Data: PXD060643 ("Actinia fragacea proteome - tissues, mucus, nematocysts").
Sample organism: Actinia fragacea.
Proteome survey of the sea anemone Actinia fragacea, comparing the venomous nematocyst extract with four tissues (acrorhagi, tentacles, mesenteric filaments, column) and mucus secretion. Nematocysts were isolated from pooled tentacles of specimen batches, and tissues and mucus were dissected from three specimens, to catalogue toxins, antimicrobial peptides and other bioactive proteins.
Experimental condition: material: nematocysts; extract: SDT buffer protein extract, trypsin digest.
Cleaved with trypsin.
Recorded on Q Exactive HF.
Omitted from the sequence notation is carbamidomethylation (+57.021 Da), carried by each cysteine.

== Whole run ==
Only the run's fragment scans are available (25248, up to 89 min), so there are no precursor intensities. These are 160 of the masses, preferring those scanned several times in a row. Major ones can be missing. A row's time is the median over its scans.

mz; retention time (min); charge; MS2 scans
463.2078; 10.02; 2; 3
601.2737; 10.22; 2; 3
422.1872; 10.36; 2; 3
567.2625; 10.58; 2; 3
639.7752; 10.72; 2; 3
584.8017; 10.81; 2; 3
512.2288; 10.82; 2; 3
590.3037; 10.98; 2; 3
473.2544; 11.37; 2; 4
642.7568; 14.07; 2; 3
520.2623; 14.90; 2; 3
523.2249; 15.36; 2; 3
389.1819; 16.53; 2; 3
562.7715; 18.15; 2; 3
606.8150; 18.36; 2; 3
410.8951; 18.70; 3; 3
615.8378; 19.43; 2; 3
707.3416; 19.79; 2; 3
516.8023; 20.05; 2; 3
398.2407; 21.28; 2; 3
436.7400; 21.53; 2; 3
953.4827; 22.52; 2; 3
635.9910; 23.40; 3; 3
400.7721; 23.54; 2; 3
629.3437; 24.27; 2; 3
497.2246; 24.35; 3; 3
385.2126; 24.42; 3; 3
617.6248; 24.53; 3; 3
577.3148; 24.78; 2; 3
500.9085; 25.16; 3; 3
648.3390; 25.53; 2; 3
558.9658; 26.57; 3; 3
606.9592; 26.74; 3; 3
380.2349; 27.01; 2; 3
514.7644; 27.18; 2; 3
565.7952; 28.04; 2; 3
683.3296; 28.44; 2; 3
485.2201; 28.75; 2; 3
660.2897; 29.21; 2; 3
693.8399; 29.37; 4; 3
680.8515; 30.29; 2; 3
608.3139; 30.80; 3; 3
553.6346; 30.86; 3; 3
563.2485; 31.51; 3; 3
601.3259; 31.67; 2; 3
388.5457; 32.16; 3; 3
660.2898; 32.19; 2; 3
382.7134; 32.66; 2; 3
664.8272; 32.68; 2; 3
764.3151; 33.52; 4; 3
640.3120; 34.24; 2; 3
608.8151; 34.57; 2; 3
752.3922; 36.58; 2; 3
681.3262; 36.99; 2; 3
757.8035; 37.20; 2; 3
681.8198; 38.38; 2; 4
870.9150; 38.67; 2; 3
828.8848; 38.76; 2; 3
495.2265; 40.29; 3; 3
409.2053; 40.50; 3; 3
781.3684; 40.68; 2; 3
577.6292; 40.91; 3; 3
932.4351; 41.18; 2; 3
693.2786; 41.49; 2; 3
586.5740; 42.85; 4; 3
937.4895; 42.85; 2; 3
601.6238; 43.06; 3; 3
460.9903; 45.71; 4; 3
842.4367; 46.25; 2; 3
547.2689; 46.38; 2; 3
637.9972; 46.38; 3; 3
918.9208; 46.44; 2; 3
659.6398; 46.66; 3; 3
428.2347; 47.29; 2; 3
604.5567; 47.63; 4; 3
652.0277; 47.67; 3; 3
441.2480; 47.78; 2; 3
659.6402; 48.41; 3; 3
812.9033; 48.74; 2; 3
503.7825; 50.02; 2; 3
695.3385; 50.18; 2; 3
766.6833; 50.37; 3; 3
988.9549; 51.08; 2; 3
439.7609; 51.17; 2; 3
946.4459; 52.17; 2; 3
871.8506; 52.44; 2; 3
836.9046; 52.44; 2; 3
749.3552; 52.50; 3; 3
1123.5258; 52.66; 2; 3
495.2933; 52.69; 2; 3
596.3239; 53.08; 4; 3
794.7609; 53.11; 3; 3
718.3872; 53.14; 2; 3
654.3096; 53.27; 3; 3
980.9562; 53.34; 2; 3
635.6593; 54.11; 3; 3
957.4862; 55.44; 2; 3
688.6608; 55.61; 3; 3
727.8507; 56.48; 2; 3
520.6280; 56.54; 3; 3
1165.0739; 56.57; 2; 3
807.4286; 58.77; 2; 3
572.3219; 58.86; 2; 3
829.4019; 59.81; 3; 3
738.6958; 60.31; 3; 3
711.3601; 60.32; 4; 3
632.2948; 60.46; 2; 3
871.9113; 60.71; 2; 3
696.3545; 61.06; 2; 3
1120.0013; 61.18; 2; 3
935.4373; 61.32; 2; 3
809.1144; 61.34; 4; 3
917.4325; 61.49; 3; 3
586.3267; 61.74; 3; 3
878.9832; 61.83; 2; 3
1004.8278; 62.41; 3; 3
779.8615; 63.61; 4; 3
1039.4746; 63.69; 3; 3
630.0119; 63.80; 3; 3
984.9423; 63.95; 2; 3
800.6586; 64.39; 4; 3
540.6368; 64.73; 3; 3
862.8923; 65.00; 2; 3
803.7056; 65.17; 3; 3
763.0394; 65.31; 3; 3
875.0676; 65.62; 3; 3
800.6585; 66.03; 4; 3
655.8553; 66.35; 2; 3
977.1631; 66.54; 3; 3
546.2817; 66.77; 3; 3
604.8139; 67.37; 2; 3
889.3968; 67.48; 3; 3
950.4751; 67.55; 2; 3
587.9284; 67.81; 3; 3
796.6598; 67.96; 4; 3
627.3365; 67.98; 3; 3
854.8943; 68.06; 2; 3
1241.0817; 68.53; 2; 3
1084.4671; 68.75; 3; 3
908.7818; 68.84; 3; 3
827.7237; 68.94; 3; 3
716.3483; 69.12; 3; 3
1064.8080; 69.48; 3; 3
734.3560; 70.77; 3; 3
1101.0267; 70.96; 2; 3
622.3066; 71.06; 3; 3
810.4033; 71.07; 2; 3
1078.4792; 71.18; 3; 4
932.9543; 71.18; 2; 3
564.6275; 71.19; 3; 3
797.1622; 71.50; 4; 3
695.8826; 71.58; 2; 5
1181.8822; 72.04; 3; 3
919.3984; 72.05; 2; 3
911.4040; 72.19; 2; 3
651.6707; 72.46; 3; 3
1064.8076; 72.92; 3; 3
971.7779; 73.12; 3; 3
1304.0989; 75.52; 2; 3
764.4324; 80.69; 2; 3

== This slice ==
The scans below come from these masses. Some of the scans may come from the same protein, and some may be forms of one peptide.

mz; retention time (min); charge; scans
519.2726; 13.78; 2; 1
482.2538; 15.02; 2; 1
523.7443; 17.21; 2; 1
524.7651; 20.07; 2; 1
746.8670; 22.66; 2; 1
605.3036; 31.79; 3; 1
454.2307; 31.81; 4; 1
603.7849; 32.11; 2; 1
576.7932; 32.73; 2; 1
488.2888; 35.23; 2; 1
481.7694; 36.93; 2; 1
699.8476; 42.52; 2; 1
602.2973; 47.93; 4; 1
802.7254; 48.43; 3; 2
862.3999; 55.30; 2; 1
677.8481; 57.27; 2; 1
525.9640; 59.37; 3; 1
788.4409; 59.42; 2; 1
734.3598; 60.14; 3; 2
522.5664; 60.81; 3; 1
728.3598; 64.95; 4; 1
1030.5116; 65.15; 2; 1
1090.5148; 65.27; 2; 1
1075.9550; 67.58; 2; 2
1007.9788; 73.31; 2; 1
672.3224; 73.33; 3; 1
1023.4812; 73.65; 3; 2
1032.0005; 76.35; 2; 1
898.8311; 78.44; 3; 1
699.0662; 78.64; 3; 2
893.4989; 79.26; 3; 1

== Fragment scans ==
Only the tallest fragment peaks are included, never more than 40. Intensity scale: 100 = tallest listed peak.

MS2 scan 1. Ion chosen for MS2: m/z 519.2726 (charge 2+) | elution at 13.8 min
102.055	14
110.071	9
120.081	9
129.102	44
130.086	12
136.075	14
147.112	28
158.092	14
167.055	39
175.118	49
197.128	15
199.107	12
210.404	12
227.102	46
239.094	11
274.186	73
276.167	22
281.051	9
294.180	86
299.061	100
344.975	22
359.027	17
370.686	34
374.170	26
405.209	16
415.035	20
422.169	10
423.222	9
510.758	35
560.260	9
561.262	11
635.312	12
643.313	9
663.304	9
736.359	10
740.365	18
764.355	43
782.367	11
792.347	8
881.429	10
Sequences that fit: {"RVSYEEVR": "secure"}
Explained peaks:
  102.055 E immonium
  136.075 Y immonium
  158.092 y1-NH3
  175.118 y1
  274.186 y2
  374.170 b6-NH3 2+
  510.758 prec-NH3 2+
  635.312 b5
  736.359 a6
  764.355 b6
  782.367 y6
  881.429 y7

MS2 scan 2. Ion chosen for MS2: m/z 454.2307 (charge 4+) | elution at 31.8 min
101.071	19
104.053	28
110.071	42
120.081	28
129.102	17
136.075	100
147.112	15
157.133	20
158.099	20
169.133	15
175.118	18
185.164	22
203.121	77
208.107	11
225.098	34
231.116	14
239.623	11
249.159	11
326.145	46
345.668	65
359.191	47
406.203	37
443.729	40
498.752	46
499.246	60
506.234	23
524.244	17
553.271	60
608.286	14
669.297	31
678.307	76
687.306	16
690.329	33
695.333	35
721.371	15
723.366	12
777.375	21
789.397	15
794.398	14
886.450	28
Sequences that fit: {"SHTPTYIQPVHFGSSR": "secure"}
Explained peaks:
  101.071 Q immonium
  110.071 H immonium
  120.081 F immonium
  136.075 Y immonium
  175.118 y1
  225.098 b2
  326.145 b3
  345.668 y6 2+
  406.203 y4
  443.729 y8 2+
  498.752 y9-H2O 2+
  499.246 y9-NH3 2+
  506.234 b5-H2O
  524.244 b5
  553.271 y5
  669.297 b6-H2O
  687.306 b6
  690.329 y6
  789.397 y7
  886.450 y8

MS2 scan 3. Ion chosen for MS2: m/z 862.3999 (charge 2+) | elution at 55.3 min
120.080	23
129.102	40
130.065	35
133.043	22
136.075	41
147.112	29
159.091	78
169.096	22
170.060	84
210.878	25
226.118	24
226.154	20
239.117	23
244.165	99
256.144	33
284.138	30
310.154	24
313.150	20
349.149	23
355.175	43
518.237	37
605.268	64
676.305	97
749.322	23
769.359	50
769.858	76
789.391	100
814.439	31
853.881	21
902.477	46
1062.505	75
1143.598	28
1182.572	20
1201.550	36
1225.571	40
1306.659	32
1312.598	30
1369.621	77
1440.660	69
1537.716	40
Sequences that fit: {"WPAGSYCILASGGCPK": "secure"}
Explained peaks:
  129.102 y1-H2O
  133.043 C(cam) immonium
  136.075 Y immonium
  147.112 y1
  159.091 W immonium
  169.096 internal PA
  226.118 internal PAG
  226.154 y2-H2O
  244.165 y2
  256.144 a2
  284.138 b2
  313.150 internal PAGS
  355.175 b3
  518.237 y5
  605.268 y6
  676.305 y7
  769.359 y15 2+
  769.858 y15 2+ isotope
  789.391 y8
  853.881 prec-NH3 2+
  902.477 y9
  1062.505 y10
  1225.571 y11
  1312.598 y12
  1369.621 y13
  1440.660 y14
  1537.716 y15

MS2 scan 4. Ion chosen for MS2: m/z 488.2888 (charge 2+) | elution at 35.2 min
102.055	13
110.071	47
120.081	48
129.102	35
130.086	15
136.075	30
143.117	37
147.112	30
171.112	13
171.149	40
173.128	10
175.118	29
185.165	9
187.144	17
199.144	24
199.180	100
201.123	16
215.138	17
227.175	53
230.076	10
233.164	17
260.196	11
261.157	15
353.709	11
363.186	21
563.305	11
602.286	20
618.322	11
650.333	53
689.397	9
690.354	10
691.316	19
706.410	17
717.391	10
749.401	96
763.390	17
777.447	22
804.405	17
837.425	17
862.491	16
Sequences that fit: {"LLVSSLSEK": "secure"}
Explained peaks:
  102.055 E immonium
  129.102 y1-H2O
  130.086 y1-NH3
  147.112 y1
  199.180 a2
  227.175 b2
  363.186 y3
  563.305 y5
  650.333 y6
  749.401 y7
  862.491 y8

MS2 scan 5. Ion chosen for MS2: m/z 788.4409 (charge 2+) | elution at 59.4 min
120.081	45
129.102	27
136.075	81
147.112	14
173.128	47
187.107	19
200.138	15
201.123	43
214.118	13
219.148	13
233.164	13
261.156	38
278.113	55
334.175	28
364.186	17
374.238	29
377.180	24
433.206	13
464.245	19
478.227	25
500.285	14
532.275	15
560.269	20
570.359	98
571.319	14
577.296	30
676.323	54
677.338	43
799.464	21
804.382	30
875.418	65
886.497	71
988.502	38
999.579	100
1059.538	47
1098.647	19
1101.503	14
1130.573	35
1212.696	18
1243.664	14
Sequences that fit: {"SLYNVLSTQPVLNK": "secure"}
Explained peaks:
  129.102 y1-H2O
  136.075 Y immonium
  147.112 y1
  173.128 a2
  201.123 b2
  214.118 internal NV
  261.156 y2
  278.113 internal YN
  364.186 b3
  374.238 y3
  377.180 internal YNV
  478.227 b4
  560.269 b5-NH3
  570.359 y5
  577.296 b5
  799.464 y7
  886.497 y8
  988.502 b9-H2O
  999.579 y9
  1098.647 y10
  1212.696 y11

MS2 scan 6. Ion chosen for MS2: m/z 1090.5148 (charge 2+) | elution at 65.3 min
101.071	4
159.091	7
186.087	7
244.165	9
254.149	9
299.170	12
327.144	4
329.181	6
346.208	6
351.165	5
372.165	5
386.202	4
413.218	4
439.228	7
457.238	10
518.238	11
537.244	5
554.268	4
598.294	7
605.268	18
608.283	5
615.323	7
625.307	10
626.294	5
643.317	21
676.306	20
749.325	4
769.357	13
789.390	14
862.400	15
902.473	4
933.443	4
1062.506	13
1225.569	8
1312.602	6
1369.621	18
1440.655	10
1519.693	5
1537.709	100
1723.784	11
Against scan 3, this peptide measures about 456.23 Da heavier. The peaks in common include scan 3's y9, y10, y11, y12, y13, y14, y15 and y15 2+.
Sequences that fit: {"ASLGQWPAGSYCILASGGCPK": "secure"}
Explained peaks:
  101.071 Q immonium
  159.091 W immonium
  186.087 internal GQ
  244.165 y2
  254.149 b3-H2O
  299.170 internal LGQ
  329.181 b4
  372.165 internal GQW
  386.202 internal SLGQ
  439.228 b5-H2O
  457.238 b5
  518.238 y5
  605.268 y6
  615.323 a6
  625.307 b6-H2O
  626.294 b6-NH3
  643.317 b6
  676.306 y7
  769.357 y15 2+
  789.390 y8
  862.400 y16 2+
  902.473 y9
  1062.506 y10
  1225.569 y11
  1312.602 y12
  1369.621 y13
  1440.655 y14
  1519.693 y15-H2O
  1537.709 y15
  1723.784 y16

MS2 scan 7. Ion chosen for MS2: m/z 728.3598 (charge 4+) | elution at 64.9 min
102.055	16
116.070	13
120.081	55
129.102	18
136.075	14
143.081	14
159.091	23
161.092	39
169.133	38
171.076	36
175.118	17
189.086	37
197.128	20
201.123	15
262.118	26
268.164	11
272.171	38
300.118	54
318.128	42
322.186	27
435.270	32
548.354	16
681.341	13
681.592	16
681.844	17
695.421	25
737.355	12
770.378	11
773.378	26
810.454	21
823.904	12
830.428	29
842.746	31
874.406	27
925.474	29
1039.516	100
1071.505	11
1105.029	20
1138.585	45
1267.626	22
Sequences that fit: {"TSPVAFVTFEEKTDAEEAKEELQGVR": "uncertain"}
Explained peaks:
  102.055 E immonium
  120.081 F immonium
  161.092 a2
  171.076 b2-H2O
  175.118 y1
  189.086 b2
  268.164 internal PVA
  681.341 y24 4+
  681.592 y24 4+ isotope
  681.844 y24 4+ 2nd isotope
  737.355 y13 2+
  830.428 y7
  842.746 y22 3+
  1105.029 y19 2+

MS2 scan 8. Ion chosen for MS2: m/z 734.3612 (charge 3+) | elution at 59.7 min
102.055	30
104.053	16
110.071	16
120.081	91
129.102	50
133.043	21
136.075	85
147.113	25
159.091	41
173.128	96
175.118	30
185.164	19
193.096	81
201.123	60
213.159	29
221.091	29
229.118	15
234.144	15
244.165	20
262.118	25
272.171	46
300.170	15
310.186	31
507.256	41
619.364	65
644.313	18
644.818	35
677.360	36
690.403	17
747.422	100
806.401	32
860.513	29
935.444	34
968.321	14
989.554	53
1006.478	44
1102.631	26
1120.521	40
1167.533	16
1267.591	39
Sequences that fit: {"GYTDCCQTLIELGAPLHPR": "probable"}
Explained peaks:
  102.055 E immonium
  110.071 H immonium
  133.043 C(cam) immonium
  136.075 Y immonium
  175.118 y1
  193.096 a2
  221.091 b2
  272.171 y2
  310.186 y5 2+
  619.364 y5
  690.403 y6
  747.422 y7
  860.513 y8
  968.321 b8-H2O
  989.554 y9
  1102.631 y10

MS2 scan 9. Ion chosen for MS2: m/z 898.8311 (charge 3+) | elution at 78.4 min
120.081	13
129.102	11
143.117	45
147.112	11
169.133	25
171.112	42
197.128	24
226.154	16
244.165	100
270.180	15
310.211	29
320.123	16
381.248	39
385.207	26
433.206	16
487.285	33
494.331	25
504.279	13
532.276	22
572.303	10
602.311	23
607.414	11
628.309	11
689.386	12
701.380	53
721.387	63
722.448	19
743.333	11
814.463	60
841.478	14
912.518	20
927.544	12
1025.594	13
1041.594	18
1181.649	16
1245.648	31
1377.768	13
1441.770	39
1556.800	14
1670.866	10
Sequences that fit: {"GIVDFPVLAILDPVGM[+15.9949]NLIVDGSVPK": "secure"}
Explained peaks:
  120.081 F immonium
  129.102 y1-H2O
  143.117 a2
  147.112 y1
  169.133 internal PV-CO
  171.112 b2
  197.128 internal PV
  226.154 y2-H2O
  244.165 y2
  270.180 b3
  310.211 internal PVL
  381.248 internal PVLA
  385.207 b4
  487.285 y5
  494.331 internal PVLAI
  504.279 a5
  532.276 b5
  602.311 y6
  607.414 internal PVLAIL
  628.309 internal PVGM[+15.9949]NL
  689.386 y14-CH4SO 2+
  701.380 y7
  721.387 y14 2+
  814.463 y8
  841.478 b8
  912.518 b9
  927.544 y9
  1025.594 b10
  1041.594 y10
  1181.649 y12-CH4SO
  1245.648 y12
  1377.768 y14-CH4SO
  1441.770 y14
  1556.800 y15

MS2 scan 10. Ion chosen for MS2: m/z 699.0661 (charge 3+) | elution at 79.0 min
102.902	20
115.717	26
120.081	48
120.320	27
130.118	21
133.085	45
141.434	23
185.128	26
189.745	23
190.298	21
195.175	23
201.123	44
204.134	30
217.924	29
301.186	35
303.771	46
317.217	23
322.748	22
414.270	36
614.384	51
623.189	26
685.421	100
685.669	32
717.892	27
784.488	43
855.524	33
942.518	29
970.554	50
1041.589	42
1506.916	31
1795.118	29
Sequences that fit: no peptide assigned

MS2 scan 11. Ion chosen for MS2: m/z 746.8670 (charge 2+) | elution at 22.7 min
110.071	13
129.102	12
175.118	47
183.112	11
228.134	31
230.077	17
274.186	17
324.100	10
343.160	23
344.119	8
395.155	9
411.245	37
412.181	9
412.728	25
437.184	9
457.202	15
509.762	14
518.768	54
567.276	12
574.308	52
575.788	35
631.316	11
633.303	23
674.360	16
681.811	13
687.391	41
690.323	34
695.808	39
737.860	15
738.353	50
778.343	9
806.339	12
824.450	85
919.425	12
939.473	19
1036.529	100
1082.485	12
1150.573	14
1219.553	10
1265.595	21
Sequences that fit: no confident match

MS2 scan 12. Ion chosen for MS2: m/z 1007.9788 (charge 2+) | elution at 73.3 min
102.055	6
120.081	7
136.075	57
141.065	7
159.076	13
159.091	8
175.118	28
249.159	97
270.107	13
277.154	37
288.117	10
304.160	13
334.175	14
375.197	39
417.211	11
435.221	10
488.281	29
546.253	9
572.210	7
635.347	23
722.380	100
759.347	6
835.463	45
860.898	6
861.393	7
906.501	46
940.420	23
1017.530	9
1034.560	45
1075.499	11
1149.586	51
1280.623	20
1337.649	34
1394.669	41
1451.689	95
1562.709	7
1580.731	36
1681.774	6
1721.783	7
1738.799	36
Sequences that fit: {"YIGTEGGGMDQAISFLAER": "secure"}
Explained peaks:
  102.055 E immonium
  120.081 F immonium
  136.075 Y immonium
  141.065 internal GT-H2O
  159.076 internal GT
  175.118 y1
  249.159 a2
  270.107 internal GTE-H2O
  277.154 b2
  288.117 internal GTE
  304.160 y2
  334.175 b3
  375.197 y3
  417.211 b4-H2O
  435.221 b4
  488.281 y4
  546.253 b5-H2O
  635.347 y5
  722.380 y6
  835.463 y7
  860.898 y17-H2O 2+
  861.393 y17-NH3 2+
  906.501 y8
  1017.530 y9-NH3
  1034.560 y9
  1149.586 y10
  1280.623 y11
  1337.649 y12
  1394.669 y13
  1451.689 y14
  1562.709 y15-H2O
  1580.731 y15
  1681.774 y16
  1721.783 y17-NH3
  1738.799 y17

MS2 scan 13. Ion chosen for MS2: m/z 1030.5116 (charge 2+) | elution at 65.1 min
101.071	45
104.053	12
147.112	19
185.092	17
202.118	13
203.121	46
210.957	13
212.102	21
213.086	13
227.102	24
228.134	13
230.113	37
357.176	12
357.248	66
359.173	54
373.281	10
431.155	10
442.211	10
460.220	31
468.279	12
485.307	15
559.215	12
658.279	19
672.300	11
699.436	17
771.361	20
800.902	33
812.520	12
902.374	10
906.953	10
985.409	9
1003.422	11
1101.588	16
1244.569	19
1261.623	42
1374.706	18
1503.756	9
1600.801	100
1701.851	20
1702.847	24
Sequences that fit: {"MVQTPEICCELTLQPIK": "secure"}
Explained peaks:
  101.071 Q immonium
  104.053 M immonium
  147.112 y1
  202.118 internal QT-CO
  203.121 a2
  212.102 internal QT-H2O
  227.102 internal PE
  228.134 internal VQ
  230.113 internal QT
  357.248 y3
  359.173 b3
  442.211 b4-H2O
  460.220 b4
  468.279 y4-NH3
  485.307 y4
  699.436 y6
  800.902 y13 2+
  812.520 y7
  1101.588 y9
  1261.623 y10
  1374.706 y11
  1503.756 y12
  1600.801 y13
  1701.851 y14
  1702.847 y14 isotope

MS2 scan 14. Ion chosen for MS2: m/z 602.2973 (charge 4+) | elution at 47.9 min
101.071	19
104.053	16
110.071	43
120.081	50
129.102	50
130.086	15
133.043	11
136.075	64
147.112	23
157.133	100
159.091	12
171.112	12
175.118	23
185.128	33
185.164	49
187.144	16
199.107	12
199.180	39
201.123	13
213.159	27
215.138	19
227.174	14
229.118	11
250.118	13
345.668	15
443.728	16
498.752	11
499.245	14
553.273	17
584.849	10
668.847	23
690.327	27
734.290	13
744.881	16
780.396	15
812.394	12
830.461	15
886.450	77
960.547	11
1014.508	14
Compared with scan 2, the neutral mass is about 592.27 Da heavier. Recurring here: that scan's y1, y5, y6, y6 2+, y8 and y8 2+.
Sequences that fit: {"ALNMYSHTPTYIQPVHFGSSR": "probable"}
Explained peaks:
  101.071 Q immonium
  104.053 M immonium
  110.071 H immonium
  120.081 F immonium
  136.075 Y immonium
  157.133 a2
  171.112 internal TP-CO
  175.118 y1
  185.128 b2
  199.107 internal TP
  345.668 y6 2+
  443.728 y8 2+
  498.752 y9-H2O 2+
  499.245 y9-NH3 2+
  553.273 y5
  690.327 y6
  744.881 y13 2+
  886.450 y8
  1014.508 y9

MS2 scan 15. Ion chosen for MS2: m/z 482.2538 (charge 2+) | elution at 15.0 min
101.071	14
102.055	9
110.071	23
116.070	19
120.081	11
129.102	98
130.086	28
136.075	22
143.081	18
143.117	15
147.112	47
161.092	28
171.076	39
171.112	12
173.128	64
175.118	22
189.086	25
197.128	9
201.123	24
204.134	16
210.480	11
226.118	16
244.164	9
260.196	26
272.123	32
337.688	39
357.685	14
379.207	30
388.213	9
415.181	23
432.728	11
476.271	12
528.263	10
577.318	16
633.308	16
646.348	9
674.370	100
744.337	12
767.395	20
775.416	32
Sequences that fit: {"STTPTSELK": "secure"}
Explained peaks:
  102.055 E immonium
  129.102 y1-H2O
  130.086 y1-NH3
  147.112 y1
  161.092 a2
  171.076 b2-H2O
  189.086 b2
  260.196 y2
  272.123 b3-H2O
  337.688 y6 2+
  379.207 y7-H2O 2+
  388.213 y7 2+
  415.181 internal PTSE
  476.271 y4
  528.263 internal PTSEL
  577.318 y5
  674.370 y6
  775.416 y7

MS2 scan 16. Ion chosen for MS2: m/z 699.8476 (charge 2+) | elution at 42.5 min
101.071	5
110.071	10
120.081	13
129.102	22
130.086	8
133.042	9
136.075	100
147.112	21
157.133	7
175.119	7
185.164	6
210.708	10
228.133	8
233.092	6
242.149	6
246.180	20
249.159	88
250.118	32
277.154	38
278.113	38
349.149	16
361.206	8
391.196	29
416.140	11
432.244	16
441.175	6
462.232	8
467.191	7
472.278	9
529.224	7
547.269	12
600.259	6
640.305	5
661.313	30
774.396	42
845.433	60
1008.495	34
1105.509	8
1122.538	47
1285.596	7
Sequences that fit: {"LYNYALNDADVK": "secure"}
Explained peaks:
  129.102 y1-H2O
  130.086 y1-NH3
  136.075 Y immonium
  147.112 y1
  228.133 internal LN
  246.180 y2
  249.159 a2
  250.118 internal YN-CO
  277.154 b2
  278.113 internal YN
  349.149 internal NYA
  361.206 y3
  391.196 b3
  416.140 internal NDAD
  432.244 y4
  441.175 internal YNY
  462.232 internal NYAL
  547.269 y5
  661.313 y6
  774.396 y7
  845.433 y8
  1008.495 y9
  1105.509 y10-NH3
  1122.538 y10
  1285.596 y11

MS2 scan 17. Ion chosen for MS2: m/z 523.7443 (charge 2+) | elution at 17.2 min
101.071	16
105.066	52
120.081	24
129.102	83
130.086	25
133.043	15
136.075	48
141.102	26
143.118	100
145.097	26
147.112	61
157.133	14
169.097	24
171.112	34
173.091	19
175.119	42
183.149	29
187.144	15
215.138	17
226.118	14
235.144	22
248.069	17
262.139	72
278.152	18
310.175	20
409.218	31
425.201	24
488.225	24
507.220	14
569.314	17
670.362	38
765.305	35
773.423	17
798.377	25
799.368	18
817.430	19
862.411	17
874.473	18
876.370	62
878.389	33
Sequences that fit: {"AVGSGSDYYK": "probable"}
Explained peaks:
  129.102 y1-H2O
  130.086 y1-NH3
  136.075 Y immonium
  143.118 a2
  147.112 y1
  171.112 b2
  310.175 y2
  488.225 y9 2+
  876.370 y8

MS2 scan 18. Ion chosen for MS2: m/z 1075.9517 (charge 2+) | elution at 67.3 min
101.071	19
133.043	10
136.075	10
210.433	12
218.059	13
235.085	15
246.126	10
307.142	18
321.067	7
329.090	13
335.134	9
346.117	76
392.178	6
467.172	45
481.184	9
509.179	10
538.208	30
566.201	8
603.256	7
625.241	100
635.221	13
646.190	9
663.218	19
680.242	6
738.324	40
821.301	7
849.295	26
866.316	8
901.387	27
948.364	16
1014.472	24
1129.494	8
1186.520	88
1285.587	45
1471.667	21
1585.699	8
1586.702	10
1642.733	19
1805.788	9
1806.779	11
Sequences that fit: {"CGQYGNWVGDLYISACCK": "probable"}
Explained peaks:
  101.071 Q immonium
  133.043 a1
  136.075 Y immonium
  218.059 b2
  307.142 y2
  321.067 internal CC
  329.090 b3-NH3
  335.134 internal YGN
  346.117 b3
  392.178 internal DLY
  467.172 y3
  481.184 a4
  509.179 b4
  538.208 y4
  566.201 b5
  625.241 y5
  663.218 b6-NH3
  680.242 b6
  738.324 y6
  849.295 b7-NH3
  866.316 b7
  901.387 y7
  948.364 b8-NH3
  1014.472 y8
  1129.494 y9
  1186.520 y10
  1285.587 y11
  1471.667 y12
  1585.699 y13
  1586.702 y13 isotope
  1642.733 y14
  1805.788 y15
  1806.779 y15 isotope

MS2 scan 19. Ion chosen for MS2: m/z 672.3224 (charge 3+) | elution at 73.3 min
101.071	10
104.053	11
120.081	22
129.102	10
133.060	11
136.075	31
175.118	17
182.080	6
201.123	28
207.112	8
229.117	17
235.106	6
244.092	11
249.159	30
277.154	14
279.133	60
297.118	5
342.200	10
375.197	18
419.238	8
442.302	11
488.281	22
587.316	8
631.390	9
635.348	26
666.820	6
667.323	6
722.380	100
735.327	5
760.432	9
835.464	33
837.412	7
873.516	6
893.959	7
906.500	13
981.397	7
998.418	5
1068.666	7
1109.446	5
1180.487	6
The same neutral mass as scan 12, at another charge and at about the same time. Shared peaks include scan 12's b2, y1, y3, y4, y5, y6, y7 and y8.
Sequences that fit: {"YIGTEGGGMDQAISFLAER": "secure"}
Explained peaks:
  101.071 Q immonium
  104.053 M immonium
  120.081 F immonium
  136.075 Y immonium
  175.118 y1
  201.123 internal IS
  207.112 internal SF-CO
  235.106 internal SF
  244.092 internal DQ
  249.159 a2
  277.154 b2
  375.197 y3
  488.281 y4
  635.348 y5
  722.380 y6
  735.327 b8
  835.464 y7
  906.500 y8
  981.397 b10
  1109.446 b11
  1180.487 b12

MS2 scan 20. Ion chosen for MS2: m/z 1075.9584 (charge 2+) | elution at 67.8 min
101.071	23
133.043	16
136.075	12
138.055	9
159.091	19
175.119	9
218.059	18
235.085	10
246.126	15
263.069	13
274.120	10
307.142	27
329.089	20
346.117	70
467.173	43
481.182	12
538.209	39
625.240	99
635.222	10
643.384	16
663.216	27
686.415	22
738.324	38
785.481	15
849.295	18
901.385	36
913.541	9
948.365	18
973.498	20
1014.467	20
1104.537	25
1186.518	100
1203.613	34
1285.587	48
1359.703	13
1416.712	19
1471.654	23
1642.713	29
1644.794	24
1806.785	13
The same precursor as scan 18. The peaks in common include that scan's y5, y6, y7, y8, y10, y11, y12 and y14.
Sequences that fit: {"CGQYGNWVGDLYISACCK": "secure"}
Explained peaks:
  101.071 Q immonium
  133.043 a1
  136.075 Y immonium
  159.091 W immonium
  218.059 b2
  307.142 y2
  329.089 b3-NH3
  346.117 b3
  467.173 y3
  538.209 y4
  625.240 y5
  663.216 b6-NH3
  738.324 y6
  849.295 b7-NH3
  901.385 y7
  948.365 b8-NH3
  1014.467 y8
  1186.518 y10
  1285.587 y11
  1471.654 y12
  1642.713 y14

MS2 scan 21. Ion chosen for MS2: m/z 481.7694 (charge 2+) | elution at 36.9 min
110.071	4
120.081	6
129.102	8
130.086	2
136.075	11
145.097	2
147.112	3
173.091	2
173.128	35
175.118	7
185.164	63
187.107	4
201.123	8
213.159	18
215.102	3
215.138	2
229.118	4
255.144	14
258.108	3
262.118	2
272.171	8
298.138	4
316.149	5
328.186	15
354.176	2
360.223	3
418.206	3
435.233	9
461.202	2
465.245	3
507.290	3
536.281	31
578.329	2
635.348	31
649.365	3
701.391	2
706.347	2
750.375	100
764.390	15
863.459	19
Sequences that fit: {"VLDVTYPR": "secure"}
Explained peaks:
  136.075 Y immonium
  173.128 internal VT-CO
  175.118 y1
  185.164 a2
  187.107 internal DV-CO
  201.123 internal VT
  213.159 b2
  215.102 internal DV
  229.118 internal LD
  255.144 y2-NH3
  272.171 y2
  298.138 internal DVT-H2O
  316.149 internal DVT
  328.186 b3
  418.206 y3-NH3
  435.233 y3
  536.281 y4
  635.348 y5
  750.375 y6
  863.459 y7

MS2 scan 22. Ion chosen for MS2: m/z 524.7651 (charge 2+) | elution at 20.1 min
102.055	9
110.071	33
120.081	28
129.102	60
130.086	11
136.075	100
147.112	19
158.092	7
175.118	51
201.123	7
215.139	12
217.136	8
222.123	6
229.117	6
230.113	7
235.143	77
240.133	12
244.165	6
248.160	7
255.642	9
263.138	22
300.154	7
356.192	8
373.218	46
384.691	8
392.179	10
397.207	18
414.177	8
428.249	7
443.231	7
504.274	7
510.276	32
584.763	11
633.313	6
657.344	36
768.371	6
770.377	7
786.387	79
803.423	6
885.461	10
Sequences that fit: {"YVEFHPTR": "secure"}
Explained peaks:
  102.055 E immonium
  110.071 H immonium
  120.081 F immonium
  136.075 Y immonium
  158.092 y1-NH3
  175.118 y1
  201.123 internal VE-CO
  229.117 internal VE
  235.143 a2
  255.642 y4 2+
  263.138 b2
  356.192 y3-NH3
  373.218 y3
  384.691 y6-H2O 2+
  392.179 b3
  414.177 internal EFH
  443.231 y7 2+
  510.276 y4
  657.344 y5
  768.371 y6-H2O
  786.387 y6
  885.461 y7

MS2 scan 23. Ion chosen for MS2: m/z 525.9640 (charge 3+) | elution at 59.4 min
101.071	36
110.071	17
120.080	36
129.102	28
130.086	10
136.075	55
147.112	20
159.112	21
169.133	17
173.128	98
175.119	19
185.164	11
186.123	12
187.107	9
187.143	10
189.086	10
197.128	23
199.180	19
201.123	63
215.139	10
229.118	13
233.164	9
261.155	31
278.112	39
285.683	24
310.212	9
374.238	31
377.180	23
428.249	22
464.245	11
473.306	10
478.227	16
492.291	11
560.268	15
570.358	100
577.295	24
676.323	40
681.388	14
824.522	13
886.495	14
The same neutral mass as scan 5, at another charge and at about the same time. The peaks in common include scan 5's b2, b4, b5, y1, y2, y3, y5 and y8.
Sequences that fit: {"SLYNVLSTQPVLNK": "secure"}
Explained peaks:
  101.071 Q immonium
  129.102 y1-H2O
  130.086 y1-NH3
  136.075 Y immonium
  147.112 y1
  169.133 internal PV-CO
  173.128 a2
  189.086 internal ST
  197.128 internal PV
  201.123 b2
  261.155 y2
  278.112 internal YN
  285.683 y5 2+
  310.212 internal PVL
  374.238 y3
  377.180 internal YNV
  473.306 y4
  478.227 b4
  560.268 b5-NH3
  570.358 y5
  577.295 b5
  681.388 y6-NH3
  886.495 y8

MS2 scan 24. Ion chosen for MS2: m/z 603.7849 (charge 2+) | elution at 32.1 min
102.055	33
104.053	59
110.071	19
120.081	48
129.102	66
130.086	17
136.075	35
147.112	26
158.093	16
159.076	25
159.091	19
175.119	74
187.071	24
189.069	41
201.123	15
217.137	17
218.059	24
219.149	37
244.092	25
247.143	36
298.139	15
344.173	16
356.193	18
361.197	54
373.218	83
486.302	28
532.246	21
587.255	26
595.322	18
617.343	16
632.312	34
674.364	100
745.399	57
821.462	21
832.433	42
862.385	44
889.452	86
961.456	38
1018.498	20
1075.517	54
Sequences that fit: {"MGEGSAGMIPTR": "secure"}
Explained peaks:
  102.055 E immonium
  104.053 M immonium
  158.093 y1-NH3
  159.076 internal SA
  175.119 y1
  187.071 internal GE
  189.069 b2
  244.092 internal GEG
  356.193 y3-NH3
  373.218 y3
  486.302 y4
  617.343 y5
  674.364 y6
  745.399 y7
  832.433 y8
  889.452 y9
  1018.498 y10
  1075.517 y11

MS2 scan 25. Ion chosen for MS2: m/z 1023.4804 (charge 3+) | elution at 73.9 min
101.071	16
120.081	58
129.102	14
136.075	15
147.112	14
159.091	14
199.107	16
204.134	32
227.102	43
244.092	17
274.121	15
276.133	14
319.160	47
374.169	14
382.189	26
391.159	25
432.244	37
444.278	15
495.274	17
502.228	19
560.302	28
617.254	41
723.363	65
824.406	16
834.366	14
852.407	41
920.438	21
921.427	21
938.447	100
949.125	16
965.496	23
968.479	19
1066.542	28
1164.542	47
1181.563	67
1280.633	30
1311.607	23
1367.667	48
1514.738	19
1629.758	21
Sequences that fit: {"MLHINNTNPEFQDFSVDTLEYQIDGK": "secure"}
Explained peaks:
  101.071 Q immonium
  120.081 F immonium
  129.102 y1-H2O
  136.075 Y immonium
  147.112 y1
  199.107 internal PE-CO
  204.134 y2
  227.102 internal PE
  244.092 internal QD
  276.133 internal FQ
  319.160 y3
  374.169 internal PEF
  382.189 b3
  391.159 internal FQD
  432.244 y4
  495.274 b4
  502.228 internal PEFQ
  560.302 y5
  617.254 internal PEFQD
  723.363 b6
  824.406 b7
  852.407 y7
  920.438 b8-H2O
  921.427 b8-NH3
  938.447 b8
  965.496 y8
  1066.542 y9
  1164.542 b10
  1181.563 y10
  1280.633 y11
  1311.607 b11
  1367.667 y12
  1514.738 y13
  1629.758 y14

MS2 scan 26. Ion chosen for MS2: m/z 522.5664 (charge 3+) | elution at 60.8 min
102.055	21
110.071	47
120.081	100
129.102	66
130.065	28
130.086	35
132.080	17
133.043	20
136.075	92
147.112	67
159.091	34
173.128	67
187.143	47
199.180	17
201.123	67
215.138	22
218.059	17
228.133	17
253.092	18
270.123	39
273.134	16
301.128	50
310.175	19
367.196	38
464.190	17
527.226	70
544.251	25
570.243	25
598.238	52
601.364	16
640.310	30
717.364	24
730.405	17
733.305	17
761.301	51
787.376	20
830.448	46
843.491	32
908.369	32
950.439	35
Sequences that fit: {"EWYHYFLCGYK": "secure"}
Explained peaks:
  102.055 a1
  110.071 H immonium
  120.081 F immonium
  129.102 y1-H2O
  130.086 y1-NH3
  133.043 C(cam) immonium
  136.075 Y immonium
  147.112 y1
  159.091 W immonium
  218.059 internal CG
  273.134 internal YH-CO
  301.128 internal YH
  310.175 y2
  367.196 y3
  464.190 internal YHY
  527.226 y4
  544.251 y8 2+
  598.238 b4-H2O
  640.310 y5
  761.301 b5-H2O
  787.376 y6
  908.369 b6-H2O
  950.439 y7

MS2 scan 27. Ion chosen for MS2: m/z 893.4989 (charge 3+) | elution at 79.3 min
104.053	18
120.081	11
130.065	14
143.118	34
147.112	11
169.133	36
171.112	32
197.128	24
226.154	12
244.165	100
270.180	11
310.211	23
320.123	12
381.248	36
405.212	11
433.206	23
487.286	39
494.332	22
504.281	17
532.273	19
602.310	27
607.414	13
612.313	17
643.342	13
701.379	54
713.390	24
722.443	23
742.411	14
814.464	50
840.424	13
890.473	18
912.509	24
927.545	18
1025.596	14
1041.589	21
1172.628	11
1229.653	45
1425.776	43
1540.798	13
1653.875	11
Relative to scan 9, this peptide measures about 16.00 Da lighter. The peaks in common include that scan's y1, y2, y5, y6, y7, y8, y9 and y10. Moved by the same mass, divided by the ion's charge: that scan's y12 to 1229.653, y14 to 1425.776, y14 2+ to 713.390, y15 to 1540.798.
Sequences that fit: {"GIVDFPVLAILDPVGMNLIVDGSVPK": "secure"}
Explained peaks:
  104.053 M immonium
  120.081 F immonium
  143.118 a2
  147.112 y1
  169.133 internal PV-CO
  171.112 b2
  197.128 internal PV
  226.154 y2-H2O
  244.165 y2
  270.180 b3
  310.211 internal PVL
  381.248 internal PVLA
  487.286 y5
  494.332 internal PVLAI
  504.281 a5
  532.273 b5
  602.310 y6
  607.414 internal PVLAIL
  612.313 internal PVGMNL
  701.379 y7
  713.390 y14 2+
  814.464 y8
  912.509 b9
  927.545 y9
  1025.596 b10
  1041.589 y10
  1172.628 y11
  1229.653 y12
  1425.776 y14
  1540.798 y15
  1653.875 y16

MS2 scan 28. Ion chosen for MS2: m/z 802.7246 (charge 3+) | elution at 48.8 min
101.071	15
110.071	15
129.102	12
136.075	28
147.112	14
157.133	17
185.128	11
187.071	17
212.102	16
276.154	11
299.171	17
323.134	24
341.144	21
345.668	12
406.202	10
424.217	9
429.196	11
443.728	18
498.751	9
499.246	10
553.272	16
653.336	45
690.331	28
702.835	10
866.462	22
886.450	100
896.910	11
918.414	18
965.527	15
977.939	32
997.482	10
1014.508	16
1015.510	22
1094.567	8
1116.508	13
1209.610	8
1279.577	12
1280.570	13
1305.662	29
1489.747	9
Same neutral mass as scan 14, in a different charge state. The peaks in common include that scan's b2, y5, y6, y6 2+, y8, y8 2+ and y9.
Sequences that fit: {"ALNMYSHTPTYIQPVHFGSSR": "secure"}
Explained peaks:
  101.071 Q immonium
  110.071 H immonium
  136.075 Y immonium
  157.133 a2
  185.128 b2
  299.171 b3
  345.668 y6 2+
  406.202 y4
  443.728 y8 2+
  498.751 y9-H2O 2+
  499.246 y9-NH3 2+
  553.272 y5
  690.331 y6
  886.450 y8
  918.414 b8
  997.482 y9-NH3
  1014.508 y9
  1116.508 b10
  1279.577 b11
  1280.570 b11 isotope

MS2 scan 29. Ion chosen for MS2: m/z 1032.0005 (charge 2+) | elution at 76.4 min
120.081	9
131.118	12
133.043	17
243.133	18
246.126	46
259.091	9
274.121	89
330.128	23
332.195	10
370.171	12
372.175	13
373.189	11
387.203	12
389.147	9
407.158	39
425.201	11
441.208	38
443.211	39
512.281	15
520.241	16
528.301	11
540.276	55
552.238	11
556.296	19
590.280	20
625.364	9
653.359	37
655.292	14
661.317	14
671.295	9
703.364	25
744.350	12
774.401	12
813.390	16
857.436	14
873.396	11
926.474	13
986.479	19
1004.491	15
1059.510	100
Sequences that fit: {"VE[+14.0157]EALFATEPGSGAAVLCLD": "outside chance"}
Explained peaks:
  120.081 F immonium
  133.043 C(cam) immonium
  243.133 b2
  246.126 internal LC-CO
  274.121 internal LC
  332.195 internal ALF
  370.171 internal PGSGA
  372.175 b3
  373.189 internal VLC
  387.203 internal LCL
  389.147 y3-H2O
  407.158 y3
  425.201 b4-H2O
  441.208 internal PGSGAA
  443.211 b4
  520.241 y4
  528.301 a5
  556.296 b5
  703.364 b6
  774.401 b7
  857.436 b8-H2O
  986.479 b9-H2O
  1004.491 b9
  1059.510 y11

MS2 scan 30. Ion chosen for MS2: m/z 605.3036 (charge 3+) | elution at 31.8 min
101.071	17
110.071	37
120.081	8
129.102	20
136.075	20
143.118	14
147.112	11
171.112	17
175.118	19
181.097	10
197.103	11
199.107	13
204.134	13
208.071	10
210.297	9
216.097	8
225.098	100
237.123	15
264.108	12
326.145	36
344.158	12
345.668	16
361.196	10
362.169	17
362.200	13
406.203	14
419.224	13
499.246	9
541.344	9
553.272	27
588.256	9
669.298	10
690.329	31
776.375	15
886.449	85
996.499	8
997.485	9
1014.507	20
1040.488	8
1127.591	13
The same neutral mass as scan 2, in a different charge state and at about the same time. Recurring here: scan 2's b2, b3, y1, y4, y5, y6, y6 2+ and y8.
Sequences that fit: {"SHTPTYIQPVHFGSSR": "secure"}
Explained peaks:
  101.071 Q immonium
  110.071 H immonium
  120.081 F immonium
  136.075 Y immonium
  171.112 internal TP-CO
  175.118 y1
  181.097 internal TP-H2O
  197.103 a2
  199.107 internal TP
  225.098 b2
  326.145 b3
  344.158 b6 2+
  345.668 y6 2+
  362.169 internal PTY
  406.203 y4
  499.246 y9-NH3 2+
  553.272 y5
  669.298 b6-H2O
  690.329 y6
  886.449 y8
  996.499 y9-H2O
  997.485 y9-NH3
  1014.507 y9
  1127.591 y10

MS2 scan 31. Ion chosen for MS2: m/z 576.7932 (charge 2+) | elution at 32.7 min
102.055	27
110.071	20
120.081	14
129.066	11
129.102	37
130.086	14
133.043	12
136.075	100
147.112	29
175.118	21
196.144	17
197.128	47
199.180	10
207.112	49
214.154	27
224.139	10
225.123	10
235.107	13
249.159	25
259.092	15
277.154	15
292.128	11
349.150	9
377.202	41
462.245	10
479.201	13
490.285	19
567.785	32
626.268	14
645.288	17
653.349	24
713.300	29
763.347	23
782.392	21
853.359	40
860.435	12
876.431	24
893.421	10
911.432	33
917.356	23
Sequences that fit: {"QIEEYITEK": "secure"}
Explained peaks:
  102.055 E immonium
  129.102 y1-H2O
  130.086 y1-NH3
  136.075 Y immonium
  147.112 y1
  214.154 a2
  224.139 b2-H2O
  225.123 b2-NH3
  249.159 internal YI-CO
  259.092 internal EE
  277.154 internal YI
  377.202 y3
  490.285 y4
  567.785 prec-H2O 2+
  645.288 b5-H2O
  653.349 y5
  782.392 y6
  893.421 y7-H2O
  911.432 y7

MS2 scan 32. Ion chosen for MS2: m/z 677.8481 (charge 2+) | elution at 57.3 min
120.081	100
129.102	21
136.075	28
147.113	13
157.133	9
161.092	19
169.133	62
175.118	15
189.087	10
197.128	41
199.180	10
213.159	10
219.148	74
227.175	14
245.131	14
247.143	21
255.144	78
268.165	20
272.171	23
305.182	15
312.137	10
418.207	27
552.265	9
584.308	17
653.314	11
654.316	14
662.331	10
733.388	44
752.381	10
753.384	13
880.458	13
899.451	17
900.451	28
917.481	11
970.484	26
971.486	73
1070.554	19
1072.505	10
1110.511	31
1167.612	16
Sequences that fit: {"TSPVAFVTFEEK": "secure"}
Explained peaks:
  120.081 F immonium
  129.102 y1-H2O
  147.113 y1
  161.092 a2
  189.087 b2
  268.165 internal PVA
  552.265 y4
  653.314 y5
  752.381 y6
  899.451 y7
  970.484 y8

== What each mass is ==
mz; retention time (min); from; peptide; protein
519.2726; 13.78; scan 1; RVSYEEVR; Synaptic functional regulator FMR1-like (A0A6P8HXS9)
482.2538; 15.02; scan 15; STTPTSELK; Synaptic functional regulator FMR1-like (A0A6P8HXS9)
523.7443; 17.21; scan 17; AVGSGSDYYK; Tyrosine-protein kinase (A0A6P8IPD1)
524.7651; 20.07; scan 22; YVEFHPTR; N-acetylgalactosamine kinase-like (A0A6P8HWA6)
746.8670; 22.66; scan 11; unknown; -
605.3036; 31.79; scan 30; SHTPTYIQPVHFGSSR; Uncharacterized protein LOC116288220 isoform X1 (A0A6P8H5V5)
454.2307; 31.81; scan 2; SHTPTYIQPVHFGSSR; Uncharacterized protein LOC116288220 isoform X1 (A0A6P8H5V5)
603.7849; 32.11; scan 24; MGEGSAGMIPTR; RNA-binding protein with multiple splicing 2-like isoform X1 (A0A6P8IMD5)
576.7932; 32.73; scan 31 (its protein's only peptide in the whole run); QIEEYITEK; Thymus-specific serine protease-like isoform X1 (A0A6P8HII0) (rests on one peptide)
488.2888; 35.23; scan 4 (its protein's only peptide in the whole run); LLVSSLSEK; ATPase ASNA1 homolog (A0A6P8HG64) (rests on one peptide)
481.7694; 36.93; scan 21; VLDVTYPR; Uncharacterized protein LOC116307243 (A0A6P8J8A0)
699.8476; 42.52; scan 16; LYNYALNDADVK; Uncharacterized protein LOC116307243 (A0A6P8J8A0)
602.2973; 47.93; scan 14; ALNMYSHTPTYIQPVHFGSSR; Uncharacterized protein LOC116288220 isoform X1 (A0A6P8H5V5)
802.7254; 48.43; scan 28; ALNMYSHTPTYIQPVHFGSSR; Uncharacterized protein LOC116288220 isoform X1 (A0A6P8H5V5)
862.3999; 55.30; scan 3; WPAGSYCILASGGCPK; Uncharacterized protein LOC116288220 isoform X1 (A0A6P8H5V5)
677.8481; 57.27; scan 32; TSPVAFVTFEEK; RNA-binding protein with multiple splicing 2-like isoform X1 (A0A6P8IMD5)
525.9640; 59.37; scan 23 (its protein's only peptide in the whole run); SLYNVLSTQPVLNK; Acid ceramidase (A0A6P8H9A2) (rests on one peptide)
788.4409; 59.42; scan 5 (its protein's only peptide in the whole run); SLYNVLSTQPVLNK; Acid ceramidase (A0A6P8H9A2) (rests on one peptide)
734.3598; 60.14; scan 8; GYTDCCQTLIELGAPLHPR; Tyrosine-protein kinase (A0A6P8IPD1)
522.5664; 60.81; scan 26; EWYHYFLCGYK; N-acetylgalactosamine kinase-like (A0A6P8HWA6)
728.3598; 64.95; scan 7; TSPVAFVTFEEKTDAEEAKEELQGVR (uncertain); RNA-binding protein with multiple splicing 2-like isoform X1 (A0A6P8IMD5), if the peptide is right
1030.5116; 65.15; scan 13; MVQTPEICCELTLQPIK; Uroporphyrinogen decarboxylase (A0A6P8HPR4)
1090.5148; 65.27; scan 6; ASLGQWPAGSYCILASGGCPK; Uncharacterized protein LOC116288220 isoform X1 (A0A6P8H5V5)
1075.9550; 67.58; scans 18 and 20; CGQYGNWVGDLYISACCK; Uncharacterized protein LOC116288220 isoform X1 (A0A6P8H5V5)
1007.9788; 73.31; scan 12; YIGTEGGGMDQAISFLAER; N-acetylgalactosamine kinase-like (A0A6P8HWA6)
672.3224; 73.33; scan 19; YIGTEGGGMDQAISFLAER; N-acetylgalactosamine kinase-like (A0A6P8HWA6)
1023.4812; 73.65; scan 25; MLHINNTNPEFQDFSVDTLEYQIDGK; N-acetylgalactosamine kinase-like (A0A6P8HWA6)
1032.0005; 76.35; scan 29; VE[+14.0157]EALFATEPGSGAAVLCLD (only a guess); N-acetylgalactosamine kinase-like (A0A6P8HWA6), if the peptide is right
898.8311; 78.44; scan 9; GIVDFPVLAILDPVGM[+15.9949]NLIVDGSVPK; N-acetylgalactosamine kinase-like (A0A6P8HWA6)
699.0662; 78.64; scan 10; unknown; -
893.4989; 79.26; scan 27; GIVDFPVLAILDPVGMNLIVDGSVPK; N-acetylgalactosamine kinase-like (A0A6P8HWA6)

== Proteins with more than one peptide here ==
- Scans 1 and 15: 2 peptides of Synaptic functional regulator FMR1-like (LOC116294083, A0A6P8HXS9, Actinia tenebrosa). These scans cover residues 41-48 and 474-482 of its 700 residues.
- Scans 2, 3, 6, 14, 18, 20, 28 and 30: 5 peptides of Uncharacterized protein LOC116288220 isoform X1 (LOC116288220, A0A6P8H5V5, Actinia tenebrosa). These scans cover residues 67-87, 98-118 and 125-142 of its 142 residues.
- Scans 8 and 17: 2 peptides of Tyrosine-protein kinase (LOC116303480, A0A6P8IPD1, Actinia tenebrosa). These scans cover residues 228-246 and 641-650 of its 767 residues.
- Scans 9, 12, 19, 22, 25, 26 and 27: 5 peptides of N-acetylgalactosamine kinase-like (LOC116295842, A0A6P8HWA6, Actinia tenebrosa). These scans cover residues 98-160, 201-219 and 224-231 of its 479 residues. Scan 29 may belong here too.
- Scans 16 and 21: 2 peptides of Uncharacterized protein LOC116307243 (LOC116307243, A0A6P8J8A0, Actinia tenebrosa). These scans cover residues 67-74 and 202-213 of its 221 residues.
- Scans 24 and 32: 2 peptides of RNA-binding protein with multiple splicing 2-like isoform X1 (LOC116302903, A0A6P8IMD5, Actinia tenebrosa). These scans cover residues 62-73 and 305-316 of its 332 residues. Scan 7 may belong here too.